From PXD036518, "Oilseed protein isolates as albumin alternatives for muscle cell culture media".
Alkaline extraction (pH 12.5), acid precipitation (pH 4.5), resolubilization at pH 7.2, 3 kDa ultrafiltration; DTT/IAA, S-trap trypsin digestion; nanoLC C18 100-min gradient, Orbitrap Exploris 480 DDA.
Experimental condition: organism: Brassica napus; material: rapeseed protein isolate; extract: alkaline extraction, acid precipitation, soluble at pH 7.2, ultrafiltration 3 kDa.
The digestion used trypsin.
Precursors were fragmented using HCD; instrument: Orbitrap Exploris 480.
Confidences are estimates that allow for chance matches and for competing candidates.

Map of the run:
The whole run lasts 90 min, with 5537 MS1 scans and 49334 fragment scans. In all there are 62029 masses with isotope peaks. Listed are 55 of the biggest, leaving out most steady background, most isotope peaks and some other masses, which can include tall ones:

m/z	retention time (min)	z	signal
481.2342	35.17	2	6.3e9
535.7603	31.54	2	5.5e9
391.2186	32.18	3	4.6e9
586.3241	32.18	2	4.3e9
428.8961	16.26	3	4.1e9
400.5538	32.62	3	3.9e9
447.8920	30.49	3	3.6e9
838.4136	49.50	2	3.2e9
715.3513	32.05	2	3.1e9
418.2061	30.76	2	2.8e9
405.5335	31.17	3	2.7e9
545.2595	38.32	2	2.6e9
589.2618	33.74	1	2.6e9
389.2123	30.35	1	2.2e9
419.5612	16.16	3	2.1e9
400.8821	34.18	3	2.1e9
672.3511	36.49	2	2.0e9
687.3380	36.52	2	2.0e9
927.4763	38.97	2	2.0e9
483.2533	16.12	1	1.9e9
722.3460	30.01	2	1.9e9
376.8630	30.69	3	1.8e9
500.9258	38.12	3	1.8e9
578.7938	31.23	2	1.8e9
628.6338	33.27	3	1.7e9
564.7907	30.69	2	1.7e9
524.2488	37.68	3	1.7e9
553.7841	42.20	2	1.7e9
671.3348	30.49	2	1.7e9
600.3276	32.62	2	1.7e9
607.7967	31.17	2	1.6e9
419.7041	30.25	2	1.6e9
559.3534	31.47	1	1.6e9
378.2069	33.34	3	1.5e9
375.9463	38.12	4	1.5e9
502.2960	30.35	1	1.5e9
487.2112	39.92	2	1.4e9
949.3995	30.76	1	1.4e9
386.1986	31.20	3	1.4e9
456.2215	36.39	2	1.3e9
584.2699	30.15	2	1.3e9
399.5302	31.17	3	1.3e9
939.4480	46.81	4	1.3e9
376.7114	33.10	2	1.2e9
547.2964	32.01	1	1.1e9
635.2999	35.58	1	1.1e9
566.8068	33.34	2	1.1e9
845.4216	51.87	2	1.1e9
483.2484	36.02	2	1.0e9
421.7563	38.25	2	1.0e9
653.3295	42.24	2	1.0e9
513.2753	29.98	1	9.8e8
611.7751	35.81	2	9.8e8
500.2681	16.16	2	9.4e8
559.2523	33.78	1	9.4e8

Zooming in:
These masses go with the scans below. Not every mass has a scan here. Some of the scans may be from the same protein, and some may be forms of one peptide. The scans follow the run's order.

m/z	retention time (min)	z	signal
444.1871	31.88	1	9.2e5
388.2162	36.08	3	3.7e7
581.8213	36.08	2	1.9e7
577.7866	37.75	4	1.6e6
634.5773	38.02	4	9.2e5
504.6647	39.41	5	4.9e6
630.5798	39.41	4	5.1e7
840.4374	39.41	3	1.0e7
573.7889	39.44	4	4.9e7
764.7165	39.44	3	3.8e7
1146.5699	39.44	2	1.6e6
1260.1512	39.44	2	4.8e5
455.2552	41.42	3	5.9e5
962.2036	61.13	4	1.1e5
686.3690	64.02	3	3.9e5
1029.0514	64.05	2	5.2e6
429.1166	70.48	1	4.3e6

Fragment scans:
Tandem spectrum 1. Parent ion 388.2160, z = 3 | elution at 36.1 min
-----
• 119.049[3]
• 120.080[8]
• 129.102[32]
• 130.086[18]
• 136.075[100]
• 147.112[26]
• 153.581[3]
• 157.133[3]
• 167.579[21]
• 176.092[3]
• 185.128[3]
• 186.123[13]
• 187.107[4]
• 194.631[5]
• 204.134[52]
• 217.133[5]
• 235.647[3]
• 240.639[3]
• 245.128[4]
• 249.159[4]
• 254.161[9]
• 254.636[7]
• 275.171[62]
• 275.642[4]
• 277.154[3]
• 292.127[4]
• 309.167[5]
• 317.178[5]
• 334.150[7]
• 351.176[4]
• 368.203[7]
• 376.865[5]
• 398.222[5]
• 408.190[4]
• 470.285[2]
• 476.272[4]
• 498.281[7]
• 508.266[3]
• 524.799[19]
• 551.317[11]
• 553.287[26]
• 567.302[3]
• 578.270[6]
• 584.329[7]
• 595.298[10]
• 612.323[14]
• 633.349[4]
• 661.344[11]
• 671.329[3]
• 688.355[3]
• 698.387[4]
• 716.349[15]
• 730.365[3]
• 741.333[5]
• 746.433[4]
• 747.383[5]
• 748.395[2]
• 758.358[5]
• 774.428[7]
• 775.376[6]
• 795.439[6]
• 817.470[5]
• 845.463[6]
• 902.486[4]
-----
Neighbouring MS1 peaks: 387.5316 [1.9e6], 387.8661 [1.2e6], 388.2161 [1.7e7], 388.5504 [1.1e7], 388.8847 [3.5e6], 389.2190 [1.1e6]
Proposed peptide: NPRPFYLAGK [confident]
Source protein: a variant or close relative of Cruciferin (CRUA, P11090)
Interpreted peaks: 120.080: immonium F; 129.102: y1-H2O; 130.086: y1-NH3; 136.075: immonium Y; 147.112: y1; 157.133: LA-CO internal; 176.092: b3-NH3²⁺; 185.128: LA internal; 186.123: y2-H2O; 187.107: y2-NH3; 194.631: y4²⁺; 204.134: y2; 217.133: PF-CO internal; 245.128: PF internal; 249.159: YL-CO internal; 254.161: PR internal; 275.171: y3; 277.154: YL internal; 351.176: b3-NH3; 368.203: b3; 398.222: y7²⁺; 408.190: PFY internal; 476.272: y8²⁺; 498.281: PRPF internal; 524.799: y9²⁺; 551.317: y5; 584.329: a5; 595.298: b5-NH3; 612.323: b5; 661.344: PRPFY internal; 698.387: y6; 758.358: b6-NH3; 774.428: PRPFYL internal; 795.439: y7

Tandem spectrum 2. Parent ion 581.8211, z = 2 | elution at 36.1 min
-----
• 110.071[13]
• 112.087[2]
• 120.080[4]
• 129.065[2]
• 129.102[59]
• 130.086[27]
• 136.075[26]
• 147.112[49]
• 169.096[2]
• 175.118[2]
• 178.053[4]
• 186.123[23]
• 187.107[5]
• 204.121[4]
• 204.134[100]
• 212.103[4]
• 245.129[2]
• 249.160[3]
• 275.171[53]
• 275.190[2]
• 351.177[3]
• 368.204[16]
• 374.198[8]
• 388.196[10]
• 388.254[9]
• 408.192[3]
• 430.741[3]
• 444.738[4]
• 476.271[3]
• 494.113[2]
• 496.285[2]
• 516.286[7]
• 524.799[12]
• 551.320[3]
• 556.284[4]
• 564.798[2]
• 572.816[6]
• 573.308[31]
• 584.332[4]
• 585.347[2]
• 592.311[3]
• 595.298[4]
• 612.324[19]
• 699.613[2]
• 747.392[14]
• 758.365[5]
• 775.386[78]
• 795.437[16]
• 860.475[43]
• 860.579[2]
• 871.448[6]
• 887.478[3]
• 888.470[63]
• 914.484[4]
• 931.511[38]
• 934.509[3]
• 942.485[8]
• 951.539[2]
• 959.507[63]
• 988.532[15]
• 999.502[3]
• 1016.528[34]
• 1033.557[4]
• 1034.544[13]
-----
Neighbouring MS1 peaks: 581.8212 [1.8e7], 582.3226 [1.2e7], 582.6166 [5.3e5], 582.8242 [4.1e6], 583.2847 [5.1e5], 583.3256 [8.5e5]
Same neutral mass as scan 1, in a different charge state and at about the same time. The peaks in common include scan 1's b5, y1, y2, y3, y5, y7, y8²⁺ and y9²⁺.
Proposed peptide: NPRPFYLAGK [confident]
Source protein: a variant or close relative of Cruciferin (CRUA, P11090)
Interpreted peaks: 112.087: immonium R-NH3; 120.080: immonium F; 129.065: AG internal; 129.102: y1-H2O; 130.086: y1-NH3; 136.075: immonium Y; 147.112: y1; 186.123: y2-H2O; 187.107: y2-NH3; 204.134: y2; 212.103: b2; 245.129: PF internal; 275.171: y3; 351.177: b3-NH3; 368.204: b3; 388.196: b6²⁺; 388.254: y4; 408.192: PFY internal; 444.738: b7²⁺; 476.271: y8²⁺; 516.286: y9-NH3²⁺; 524.799: y9²⁺; 551.320: y5; 572.816: parent-H2O²⁺; 573.308: parent-NH3²⁺; 584.332: a5; 592.311: PFYLA internal; 595.298: b5-NH3; 612.324: b5; 747.392: a6; 758.365: b6-NH3; 775.386: b6; 795.437: y7; 860.475: a7; 871.448: b7-NH3; 888.470: b7; 931.511: a8; 934.509: y8-NH3; 942.485: b8-NH3; 951.539: y8; 959.507: b8; 988.532: a9; 999.502: b9-NH3; 1016.528: b9

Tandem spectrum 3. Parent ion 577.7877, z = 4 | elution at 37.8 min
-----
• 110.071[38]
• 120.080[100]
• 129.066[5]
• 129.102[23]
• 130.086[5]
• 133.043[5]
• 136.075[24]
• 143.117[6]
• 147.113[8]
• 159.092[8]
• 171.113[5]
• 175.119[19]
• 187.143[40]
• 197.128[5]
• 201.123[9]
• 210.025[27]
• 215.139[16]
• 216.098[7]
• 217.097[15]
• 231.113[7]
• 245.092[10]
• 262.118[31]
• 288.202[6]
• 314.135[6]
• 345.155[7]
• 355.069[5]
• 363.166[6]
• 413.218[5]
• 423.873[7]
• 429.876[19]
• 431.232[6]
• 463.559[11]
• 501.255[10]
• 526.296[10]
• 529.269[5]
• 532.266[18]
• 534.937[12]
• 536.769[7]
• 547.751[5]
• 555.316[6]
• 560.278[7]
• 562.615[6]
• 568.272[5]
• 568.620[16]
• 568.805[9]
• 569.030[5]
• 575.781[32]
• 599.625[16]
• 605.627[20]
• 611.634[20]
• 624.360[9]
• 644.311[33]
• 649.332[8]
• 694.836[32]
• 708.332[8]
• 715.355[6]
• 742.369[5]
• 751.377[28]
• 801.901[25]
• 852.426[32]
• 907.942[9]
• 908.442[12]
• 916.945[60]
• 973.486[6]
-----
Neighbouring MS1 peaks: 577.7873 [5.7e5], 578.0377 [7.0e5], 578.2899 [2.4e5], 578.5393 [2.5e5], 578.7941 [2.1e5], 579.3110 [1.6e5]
Proposed peptide: FNTIETTLTHSSGP[+15.9949]ASYGRPR [likely]; FNTIETTLTHSSGPASYGRP[+15.9949]R [unlikely]
The peaks do not settle the modification site.
Source protein: a variant or close relative of Cruciferin (CRUA, P11090), if the peptide is right
Interpreted peaks, taking the likeliest candidate: 110.071: immonium H; 120.080: immonium F; 136.075: immonium Y; 175.119: y1; 187.143: TI-CO internal; 197.128: TI-H2O internal; 215.139: TI internal; 216.098: NT internal; 245.092: b2-NH3; 262.118: b2; 345.155: b3-H2O; 363.166: b3; 429.876: y12³⁺; 463.559: y13³⁺; 501.255: y14³⁺; 532.266: y10²⁺; 534.937: y15³⁺; 568.620: y16³⁺; 575.781: y11²⁺; 611.634: y17³⁺; 644.311: y12²⁺; 649.332: y18³⁺; 694.836: y13²⁺; 742.369: y14-H2O²⁺; 751.377: y14²⁺; 801.901: y15²⁺; 852.426: y16²⁺; 907.942: y17-H2O²⁺; 908.442: y17-H2O²⁺+i; 916.945: y17²⁺; 973.486: y18²⁺

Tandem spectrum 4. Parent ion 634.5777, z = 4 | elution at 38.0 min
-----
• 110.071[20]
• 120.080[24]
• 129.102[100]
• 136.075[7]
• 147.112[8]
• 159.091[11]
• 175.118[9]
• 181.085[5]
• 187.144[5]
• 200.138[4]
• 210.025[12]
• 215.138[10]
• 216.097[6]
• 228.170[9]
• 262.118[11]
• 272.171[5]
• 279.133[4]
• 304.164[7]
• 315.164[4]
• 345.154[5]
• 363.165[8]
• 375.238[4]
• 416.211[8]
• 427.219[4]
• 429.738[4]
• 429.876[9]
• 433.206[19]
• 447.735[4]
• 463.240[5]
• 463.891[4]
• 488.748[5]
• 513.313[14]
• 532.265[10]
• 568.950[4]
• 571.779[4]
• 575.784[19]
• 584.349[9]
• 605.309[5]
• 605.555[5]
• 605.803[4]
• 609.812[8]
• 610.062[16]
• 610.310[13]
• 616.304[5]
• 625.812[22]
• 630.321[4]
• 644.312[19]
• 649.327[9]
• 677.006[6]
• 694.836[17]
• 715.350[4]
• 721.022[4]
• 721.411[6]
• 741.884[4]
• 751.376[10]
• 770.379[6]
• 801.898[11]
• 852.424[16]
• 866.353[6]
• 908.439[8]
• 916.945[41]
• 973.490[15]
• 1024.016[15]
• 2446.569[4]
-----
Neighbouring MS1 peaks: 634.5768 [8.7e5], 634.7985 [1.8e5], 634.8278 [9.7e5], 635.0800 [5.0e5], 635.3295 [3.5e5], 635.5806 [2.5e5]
Proposed peptide: VKFNTIETTLTHSSGP[+15.9949]ASYGRPR [likely]
Source protein: a variant or close relative of Cruciferin (CRUA, P11090), if the peptide is right
Interpreted peaks: 110.071: immonium H; 120.080: immonium F; 136.075: immonium Y; 175.118: y1; 187.144: TI-CO internal; 215.138: TI internal; 216.097: NT internal; 228.170: b2; 262.118: FN internal; 272.171: y2; 345.154: FNT-H2O internal; 363.165: FNT internal; 375.238: b3; 429.876: y12³⁺; 488.748: y9²⁺; 532.265: y10²⁺; 575.784: y11²⁺; 609.812: y22⁴⁺; 610.062: y22⁴⁺+i; 610.310: y22⁴⁺+2i; 630.321: parent-NH3⁴⁺; 644.312: y12²⁺; 649.327: y18³⁺; 694.836: y13²⁺; 721.022: y20³⁺; 751.376: y14²⁺; 801.898: y15²⁺; 852.424: y16²⁺; 908.439: y17-NH3²⁺; 916.945: y17²⁺; 973.490: y18²⁺; 1024.016: y19²⁺

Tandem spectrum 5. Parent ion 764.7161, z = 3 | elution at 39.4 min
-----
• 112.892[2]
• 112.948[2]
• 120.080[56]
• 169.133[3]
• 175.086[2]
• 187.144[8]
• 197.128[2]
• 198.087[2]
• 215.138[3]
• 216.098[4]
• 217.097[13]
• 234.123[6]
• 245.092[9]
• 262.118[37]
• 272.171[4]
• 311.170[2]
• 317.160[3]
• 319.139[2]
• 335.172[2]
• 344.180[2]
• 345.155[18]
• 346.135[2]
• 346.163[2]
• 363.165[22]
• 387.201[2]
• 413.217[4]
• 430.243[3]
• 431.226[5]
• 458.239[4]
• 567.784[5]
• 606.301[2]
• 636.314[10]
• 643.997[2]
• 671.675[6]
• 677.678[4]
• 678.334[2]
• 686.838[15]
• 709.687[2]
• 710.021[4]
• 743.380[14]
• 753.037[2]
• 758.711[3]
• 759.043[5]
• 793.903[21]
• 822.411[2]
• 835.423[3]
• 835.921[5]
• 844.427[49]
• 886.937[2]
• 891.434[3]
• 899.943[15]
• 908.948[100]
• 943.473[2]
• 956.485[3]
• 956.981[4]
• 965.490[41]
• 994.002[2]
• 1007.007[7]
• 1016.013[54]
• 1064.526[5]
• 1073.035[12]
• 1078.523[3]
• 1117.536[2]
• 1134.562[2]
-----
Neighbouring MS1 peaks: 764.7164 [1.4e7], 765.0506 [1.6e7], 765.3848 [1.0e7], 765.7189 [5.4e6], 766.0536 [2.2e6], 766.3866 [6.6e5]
Proposed peptide: FNTIETTLTHSSGPASYGRPR [confident]
Source protein: a variant or close relative of Cruciferin (CRUA, P11090)
Interpreted peaks: 120.080: immonium F; 187.144: TI-CO internal; 197.128: TI-H2O internal; 198.087: NT-H2O internal; 215.138: TI internal; 216.098: NT internal; 234.123: a2; 245.092: b2-NH3; 262.118: b2; 272.171: y2; 335.172: a3; 344.180: TIE internal; 345.155: b3-H2O; 346.135: b3-NH3; 363.165: b3; 458.239: b4-H2O; 567.784: y11²⁺; 636.314: y12²⁺; 643.997: y18³⁺; 677.678: y19³⁺; 686.838: y13²⁺; 743.380: y14²⁺; 758.711: parent-H2O³⁺; 759.043: parent-NH3³⁺; 793.903: y15²⁺; 835.423: y16-H2O²⁺; 835.921: y16-NH3²⁺; 844.427: y16²⁺; 899.943: y17-H2O²⁺; 908.948: y17²⁺; 943.473: y9-NH3; 956.485: y18-H2O²⁺; 956.981: y18-NH3²⁺; 965.490: y18²⁺; 1007.007: y19-H2O²⁺; 1016.013: y19²⁺; 1064.526: y20-NH3²⁺; 1073.035: y20²⁺; 1117.536: y11-NH3; 1134.562: y11

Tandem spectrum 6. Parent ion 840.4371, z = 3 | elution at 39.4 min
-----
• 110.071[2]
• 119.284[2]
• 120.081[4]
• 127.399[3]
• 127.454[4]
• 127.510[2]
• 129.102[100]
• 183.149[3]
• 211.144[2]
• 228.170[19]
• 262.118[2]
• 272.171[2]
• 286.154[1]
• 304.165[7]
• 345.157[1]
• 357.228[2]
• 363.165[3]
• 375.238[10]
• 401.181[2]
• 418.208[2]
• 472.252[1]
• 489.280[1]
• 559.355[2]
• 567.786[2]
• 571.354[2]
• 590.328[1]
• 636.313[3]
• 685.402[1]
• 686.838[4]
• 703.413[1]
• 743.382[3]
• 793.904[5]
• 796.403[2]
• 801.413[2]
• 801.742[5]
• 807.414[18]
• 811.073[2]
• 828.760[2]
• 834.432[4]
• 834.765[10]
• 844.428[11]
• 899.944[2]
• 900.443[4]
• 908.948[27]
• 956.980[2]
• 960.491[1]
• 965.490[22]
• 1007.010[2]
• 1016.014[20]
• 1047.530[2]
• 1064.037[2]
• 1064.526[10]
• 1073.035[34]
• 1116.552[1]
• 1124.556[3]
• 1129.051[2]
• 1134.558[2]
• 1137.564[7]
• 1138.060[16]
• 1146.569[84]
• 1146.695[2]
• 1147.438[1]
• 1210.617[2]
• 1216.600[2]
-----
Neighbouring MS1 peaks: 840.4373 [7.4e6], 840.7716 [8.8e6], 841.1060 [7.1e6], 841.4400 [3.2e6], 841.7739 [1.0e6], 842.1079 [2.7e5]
Relative to scan 5, this peptide measures about 227.16 Da heavier. The peaks in common include scan 5's y13²⁺, y14²⁺, y15²⁺, y16²⁺, y17²⁺, y18²⁺, y19²⁺ and y20²⁺. Shifted by that mass: scan 5's b2 to 489.280 (b4 here), b3 to 590.328 (b5 here).
Proposed peptide: VKFNTIETTLTHSSGPASYGRPR [confident]
Source protein: a variant or close relative of Cruciferin (CRUA, P11090)
Interpreted peaks: 110.071: immonium H; 120.081: immonium F; 211.144: b2-NH3; 228.170: b2; 262.118: FN internal; 272.171: y2; 345.157: FNT-H2O internal; 357.228: b3-H2O; 363.165: FNT internal; 375.238: b3; 472.252: b4-NH3; 489.280: b4; 567.786: y11²⁺; 590.328: b5; 636.313: y12²⁺; 685.402: b6-H2O; 686.838: y13²⁺; 703.413: b6; 743.382: y14²⁺; 793.904: y15²⁺; 807.414: y22³⁺; 834.432: parent-H2O³⁺; 834.765: parent-NH3³⁺; 844.428: y16²⁺; 899.944: y17-H2O²⁺; 900.443: y17-NH3²⁺; 908.948: y17²⁺; 956.980: y18-NH3²⁺; 960.491: y9; 965.490: y18²⁺; 1007.010: y19-H2O²⁺; 1016.014: y19²⁺; 1047.530: y10; 1064.037: y20-H2O²⁺; 1064.526: y20-NH3²⁺; 1073.035: y20²⁺; 1116.552: y11-H2O; 1134.558: y11; 1137.564: y21-H2O²⁺; 1138.060: y21-NH3²⁺; 1146.569: y21²⁺; 1210.617: y22²⁺

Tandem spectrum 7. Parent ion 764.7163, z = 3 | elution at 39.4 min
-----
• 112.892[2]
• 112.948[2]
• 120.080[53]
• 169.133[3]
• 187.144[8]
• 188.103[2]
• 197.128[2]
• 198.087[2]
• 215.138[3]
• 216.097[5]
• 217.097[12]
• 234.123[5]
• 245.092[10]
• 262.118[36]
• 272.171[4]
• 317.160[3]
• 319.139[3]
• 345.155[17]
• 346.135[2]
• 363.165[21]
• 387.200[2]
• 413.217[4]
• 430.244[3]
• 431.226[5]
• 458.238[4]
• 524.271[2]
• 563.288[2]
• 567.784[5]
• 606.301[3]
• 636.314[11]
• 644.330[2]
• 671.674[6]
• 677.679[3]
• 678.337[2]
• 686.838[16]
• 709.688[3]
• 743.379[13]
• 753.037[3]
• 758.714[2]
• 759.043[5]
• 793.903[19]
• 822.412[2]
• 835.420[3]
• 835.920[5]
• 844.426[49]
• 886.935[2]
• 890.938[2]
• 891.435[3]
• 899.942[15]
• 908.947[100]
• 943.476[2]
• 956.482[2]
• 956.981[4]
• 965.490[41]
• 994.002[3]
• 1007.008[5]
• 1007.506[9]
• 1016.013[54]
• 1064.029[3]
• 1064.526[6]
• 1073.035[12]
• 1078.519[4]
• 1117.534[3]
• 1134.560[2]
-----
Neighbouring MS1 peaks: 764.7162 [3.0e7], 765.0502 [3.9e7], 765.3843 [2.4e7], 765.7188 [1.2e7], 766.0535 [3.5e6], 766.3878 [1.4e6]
Same precursor as scan 5 and at about the same time. The peaks in common include scan 5's y14²⁺, y15²⁺, y16²⁺, y17²⁺, y18²⁺, y19²⁺, y19³⁺ and y20²⁺.
Proposed peptide: FNTIETTLTHSSGPASYGRPR [confident]
Source protein: a variant or close relative of Cruciferin (CRUA, P11090)
Interpreted peaks: 120.080: immonium F; 187.144: TI-CO internal; 188.103: NT-CO internal; 197.128: TI-H2O internal; 198.087: NT-H2O internal; 215.138: TI internal; 216.097: NT internal; 234.123: a2; 245.092: b2-NH3; 262.118: b2; 272.171: y2; 345.155: b3-H2O; 346.135: b3-NH3; 363.165: b3; 458.238: b4-H2O; 524.271: y10²⁺; 567.784: y11²⁺; 636.314: y12²⁺; 677.679: y19³⁺; 686.838: y13²⁺; 743.379: y14²⁺; 758.714: parent-H2O³⁺; 759.043: parent-NH3³⁺; 793.903: y15²⁺; 835.420: y16-H2O²⁺; 835.920: y16-NH3²⁺; 844.426: y16²⁺; 899.942: y17-H2O²⁺; 908.947: y17²⁺; 943.476: y9-NH3; 956.482: y18-H2O²⁺; 956.981: y18-NH3²⁺; 965.490: y18²⁺; 1007.008: y19-H2O²⁺; 1007.506: y19-NH3²⁺; 1016.013: y19²⁺; 1064.029: y20-H2O²⁺; 1064.526: y20-NH3²⁺; 1073.035: y20²⁺; 1117.534: y11-NH3; 1134.560: y11

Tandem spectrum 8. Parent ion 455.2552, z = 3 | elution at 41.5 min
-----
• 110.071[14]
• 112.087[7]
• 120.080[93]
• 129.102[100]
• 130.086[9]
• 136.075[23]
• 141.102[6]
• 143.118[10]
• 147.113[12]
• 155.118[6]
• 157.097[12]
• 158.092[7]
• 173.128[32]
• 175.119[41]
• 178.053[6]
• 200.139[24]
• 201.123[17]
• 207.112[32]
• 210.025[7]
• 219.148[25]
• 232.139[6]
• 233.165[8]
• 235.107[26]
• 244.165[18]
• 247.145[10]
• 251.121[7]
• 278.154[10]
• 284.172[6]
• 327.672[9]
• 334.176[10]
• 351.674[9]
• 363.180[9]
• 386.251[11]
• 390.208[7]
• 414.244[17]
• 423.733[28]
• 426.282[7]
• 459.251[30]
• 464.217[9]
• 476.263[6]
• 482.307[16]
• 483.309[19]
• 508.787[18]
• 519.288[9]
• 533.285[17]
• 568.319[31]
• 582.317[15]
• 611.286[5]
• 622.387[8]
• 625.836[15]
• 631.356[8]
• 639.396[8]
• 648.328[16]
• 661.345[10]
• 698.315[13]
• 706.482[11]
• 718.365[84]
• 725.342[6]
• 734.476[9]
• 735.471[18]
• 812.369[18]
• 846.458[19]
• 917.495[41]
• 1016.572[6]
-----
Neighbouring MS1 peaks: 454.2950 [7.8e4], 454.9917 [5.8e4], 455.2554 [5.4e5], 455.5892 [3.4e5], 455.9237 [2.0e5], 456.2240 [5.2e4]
Proposed peptide: LSFVAKGQGLMGR [confident]
Source protein: a variant or close relative of Cruciferin (CRUA, P11090)
Interpreted peaks: 112.087: immonium R-NH3; 120.080: immonium F; 158.092: y1-NH3; 173.128: a2; 175.119: y1; 200.139: AK internal; 201.123: b2; 207.112: SF-CO internal; 219.148: FV-CO internal; 232.139: y2; 235.107: SF internal; 247.145: FV internal; 334.176: SFV internal; 363.180: y3; 423.733: y8²⁺; 459.251: y9²⁺; 476.263: y4; 508.787: y10²⁺; 533.285: y5; 582.317: y11²⁺; 625.836: y12²⁺; 661.345: y6; 718.365: y7; 846.458: y8; 917.495: y9; 1016.572: y10

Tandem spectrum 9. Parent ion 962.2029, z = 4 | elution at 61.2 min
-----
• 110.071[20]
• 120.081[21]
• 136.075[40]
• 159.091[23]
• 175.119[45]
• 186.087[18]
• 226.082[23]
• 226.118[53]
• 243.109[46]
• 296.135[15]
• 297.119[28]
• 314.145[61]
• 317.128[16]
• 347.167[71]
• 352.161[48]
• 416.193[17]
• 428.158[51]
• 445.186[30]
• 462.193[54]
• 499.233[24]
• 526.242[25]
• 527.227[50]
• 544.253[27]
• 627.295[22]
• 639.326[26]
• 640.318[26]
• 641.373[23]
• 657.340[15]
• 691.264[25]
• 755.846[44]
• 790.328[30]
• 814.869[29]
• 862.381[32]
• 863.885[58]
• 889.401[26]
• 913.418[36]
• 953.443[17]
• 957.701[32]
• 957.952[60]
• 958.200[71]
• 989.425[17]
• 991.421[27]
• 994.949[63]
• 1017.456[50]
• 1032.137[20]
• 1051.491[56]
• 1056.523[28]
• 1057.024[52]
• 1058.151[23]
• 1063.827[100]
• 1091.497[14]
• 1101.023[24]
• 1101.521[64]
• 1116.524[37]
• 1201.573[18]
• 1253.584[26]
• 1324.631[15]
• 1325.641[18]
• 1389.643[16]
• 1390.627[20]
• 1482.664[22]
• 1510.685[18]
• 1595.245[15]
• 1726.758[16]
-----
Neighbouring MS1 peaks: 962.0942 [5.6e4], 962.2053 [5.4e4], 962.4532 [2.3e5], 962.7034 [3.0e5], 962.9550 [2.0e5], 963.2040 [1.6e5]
Proposed peptide: QNAMVLPQW[+15.9949]NANANAVLYVTDGEAQ[+0.9840]IQVVNDN[+0.9840]GDR [likely]; QNAMVLP[+15.9949]QWNANANAVLYVTDGEAQ[+0.9840]IQVVNDN[+0.9840]GDR [unlikely]
The peaks do not settle the modification site.
Source protein: a variant or close relative of Cruciferin (CRUA, P11090)
Interpreted peaks, taking the likeliest candidate: 136.075: immonium Y; 159.091: immonium W; 175.119: y1; 186.087: NA internal; 226.082: b2-NH3; 226.118: PQ internal; 243.109: b2; 296.135: b3-H2O; 297.119: b3-NH3; 314.145: b3; 317.128: NAM internal; 347.167: y3; 416.193: NAMV internal; 428.158: b4-NH3; 445.186: b4; 462.193: y4; 526.242: b5-H2O; 527.227: b5-NH3; 544.253: b5; 639.326: b6-H2O; 640.318: b6-NH3; 657.340: b6; 691.264: y6; 790.328: y7; 889.401: y8; 957.701: parent-H2O⁴⁺; 957.952: parent-NH3⁴⁺; 958.200: parent-NH3⁴⁺+i; 989.425: y18-NH3²⁺; 1017.456: y9; 1324.631: y25²⁺; 1482.664: y27²⁺; 1595.245: y29²⁺

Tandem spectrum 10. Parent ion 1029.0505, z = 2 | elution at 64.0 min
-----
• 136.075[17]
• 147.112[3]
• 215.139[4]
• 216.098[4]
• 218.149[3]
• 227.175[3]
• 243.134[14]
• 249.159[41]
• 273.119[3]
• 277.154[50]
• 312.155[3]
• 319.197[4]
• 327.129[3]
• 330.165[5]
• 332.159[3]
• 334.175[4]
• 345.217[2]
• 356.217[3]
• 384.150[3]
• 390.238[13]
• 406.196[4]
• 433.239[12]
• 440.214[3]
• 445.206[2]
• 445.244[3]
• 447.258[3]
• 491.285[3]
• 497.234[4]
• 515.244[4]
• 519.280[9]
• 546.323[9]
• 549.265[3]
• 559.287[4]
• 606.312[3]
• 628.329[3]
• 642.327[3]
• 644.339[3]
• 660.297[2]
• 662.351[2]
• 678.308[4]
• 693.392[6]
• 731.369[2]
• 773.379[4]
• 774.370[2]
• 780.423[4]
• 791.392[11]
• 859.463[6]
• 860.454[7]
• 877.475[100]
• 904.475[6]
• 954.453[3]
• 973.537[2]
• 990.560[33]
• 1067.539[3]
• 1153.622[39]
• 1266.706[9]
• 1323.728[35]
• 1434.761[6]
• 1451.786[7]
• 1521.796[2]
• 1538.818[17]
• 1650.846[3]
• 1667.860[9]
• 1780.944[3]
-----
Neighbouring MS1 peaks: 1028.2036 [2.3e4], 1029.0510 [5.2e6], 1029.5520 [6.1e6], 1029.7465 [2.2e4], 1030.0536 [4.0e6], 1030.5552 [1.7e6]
Proposed peptide: YIIESQGLYLPSFLNTAK [confident]
Source protein: a variant or close relative of Cruciferin (CRUA, P11090)
Interpreted peaks: 136.075: immonium Y; 147.112: y1; 215.139: IE-CO internal; 216.098: SQ internal; 218.149: y2; 227.175: II internal; 243.134: IE internal; 249.159: a2; 273.119: SQG internal; 277.154: b2; 312.155: IES-H2O internal; 319.197: y3; 330.165: IES internal; 332.159: PSF internal; 334.175: GLY internal; 356.217: IIE internal; 390.238: b3; 433.239: y4; 445.244: LPSF internal; 447.258: GLYL internal; 491.285: a4; 519.280: b4; 546.323: y5; 559.287: PSFLN internal; 606.312: b5; 693.392: y6; 773.379: b7-H2O; 774.370: b7-NH3; 780.423: y7; 791.392: b7; 859.463: y8-H2O; 860.454: y8-NH3; 877.475: y8; 904.475: b8; 973.537: y9-NH3; 990.560: y9; 1067.539: b9; 1153.622: y10; 1266.706: y11; 1323.728: y12; 1434.761: y13-NH3; 1451.786: y13; 1521.796: y14-NH3; 1538.818: y14; 1650.846: y15-NH3; 1667.860: y15; 1780.944: y16

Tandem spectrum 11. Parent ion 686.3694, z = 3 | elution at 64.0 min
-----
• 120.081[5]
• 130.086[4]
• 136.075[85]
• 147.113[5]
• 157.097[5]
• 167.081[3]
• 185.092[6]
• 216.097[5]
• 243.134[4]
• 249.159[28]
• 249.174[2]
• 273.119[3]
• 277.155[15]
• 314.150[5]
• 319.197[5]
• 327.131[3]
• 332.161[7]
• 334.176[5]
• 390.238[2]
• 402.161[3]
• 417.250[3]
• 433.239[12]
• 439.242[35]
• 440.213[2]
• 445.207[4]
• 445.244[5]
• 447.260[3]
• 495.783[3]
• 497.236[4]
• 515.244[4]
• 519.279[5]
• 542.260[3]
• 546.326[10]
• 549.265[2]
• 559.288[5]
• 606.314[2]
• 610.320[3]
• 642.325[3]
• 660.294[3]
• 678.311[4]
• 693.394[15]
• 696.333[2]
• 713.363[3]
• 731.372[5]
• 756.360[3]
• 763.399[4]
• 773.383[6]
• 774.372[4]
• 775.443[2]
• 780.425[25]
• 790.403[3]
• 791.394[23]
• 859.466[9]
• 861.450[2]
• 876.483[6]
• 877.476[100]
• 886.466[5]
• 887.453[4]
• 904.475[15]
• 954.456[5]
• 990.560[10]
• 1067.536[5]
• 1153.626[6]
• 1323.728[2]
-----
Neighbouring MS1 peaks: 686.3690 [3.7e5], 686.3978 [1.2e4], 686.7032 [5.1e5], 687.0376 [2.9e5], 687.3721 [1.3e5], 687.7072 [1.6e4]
Same neutral mass as scan 10, at another charge and at about the same time. The peaks in common include scan 10's y4, y5, y6, y7, y8, y9, y10 and y12.
Proposed peptide: YIIESQGLYLPSFLNTAK [confident]
Source protein: a variant or close relative of Cruciferin (CRUA, P11090)
Interpreted peaks: 120.081: immonium F; 130.086: y1-NH3; 136.075: immonium Y; 147.113: y1; 157.097: PS-CO internal; 167.081: PS-H2O internal; 185.092: PS internal; 216.097: SQ internal; 243.134: IE internal; 249.159: a2; 273.119: SQG internal; 277.155: b2; 314.150: PSF-H2O internal; 319.197: y3; 332.161: PSF internal; 334.176: GLY internal; 390.238: b3; 402.161: ESQG internal; 433.239: y4; 439.242: y8²⁺; 445.244: LPSF internal; 447.260: GLYL internal; 495.783: y9²⁺; 519.279: b4; 546.326: y5; 559.288: PSFLN internal; 606.314: b5; 693.394: y6; 763.399: y7-NH3; 773.383: b7-H2O; 774.372: b7-NH3; 780.425: y7; 791.394: b7; 859.466: y8-H2O; 876.483: a8; 877.476: y8; 886.466: b8-H2O; 887.453: b8-NH3; 904.475: b8; 990.560: y9; 1067.536: b9; 1153.626: y10; 1323.728: y12

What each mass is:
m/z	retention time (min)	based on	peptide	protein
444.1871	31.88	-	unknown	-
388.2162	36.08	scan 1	NPRPFYLAGK	a variant or close relative of CRUA
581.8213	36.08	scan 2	NPRPFYLAGK	a variant or close relative of CRUA
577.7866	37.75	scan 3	FNTIETTLTHSSGP[+15.9949]ASYGRPR (uncertain)	a variant or close relative of CRUA, if the peptide is right
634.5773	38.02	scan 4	VKFNTIETTLTHSSGP[+15.9949]ASYGRPR (uncertain)	a variant or close relative of CRUA, if the peptide is right
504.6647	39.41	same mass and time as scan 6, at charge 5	VKFNTIETTLTHSSGPASYGRPR	a variant or close relative of CRUA
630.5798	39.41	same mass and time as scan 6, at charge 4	VKFNTIETTLTHSSGPASYGRPR	a variant or close relative of CRUA
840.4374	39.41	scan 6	VKFNTIETTLTHSSGPASYGRPR	a variant or close relative of CRUA
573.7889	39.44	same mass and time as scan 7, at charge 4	FNTIETTLTHSSGPASYGRPR	a variant or close relative of CRUA
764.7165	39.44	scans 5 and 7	FNTIETTLTHSSGPASYGRPR	a variant or close relative of CRUA
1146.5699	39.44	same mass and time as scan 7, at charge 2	FNTIETTLTHSSGPASYGRPR	a variant or close relative of CRUA
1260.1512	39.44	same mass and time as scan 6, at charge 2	VKFNTIETTLTHSSGPASYGRPR	a variant or close relative of CRUA
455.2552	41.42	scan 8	LSFVAKGQGLMGR	a variant or close relative of CRUA
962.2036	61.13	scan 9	QNAMVLPQW[+15.9949]NANANAVLYVTDGEAQ[+0.9840]IQVVNDN[+0.9840]GDR (site uncertain)	a variant or close relative of CRUA
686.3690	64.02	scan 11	YIIESQGLYLPSFLNTAK	a variant or close relative of CRUA
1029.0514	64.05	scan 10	YIIESQGLYLPSFLNTAK	a variant or close relative of CRUA
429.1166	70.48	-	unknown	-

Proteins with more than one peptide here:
- Scans 1, 2, 5, 6, 7, 8, 9, 10 and 11: 6 peptides of Cruciferin (CRUA, P11090) or of its close relatives. Scans 3 and 4 may belong here too.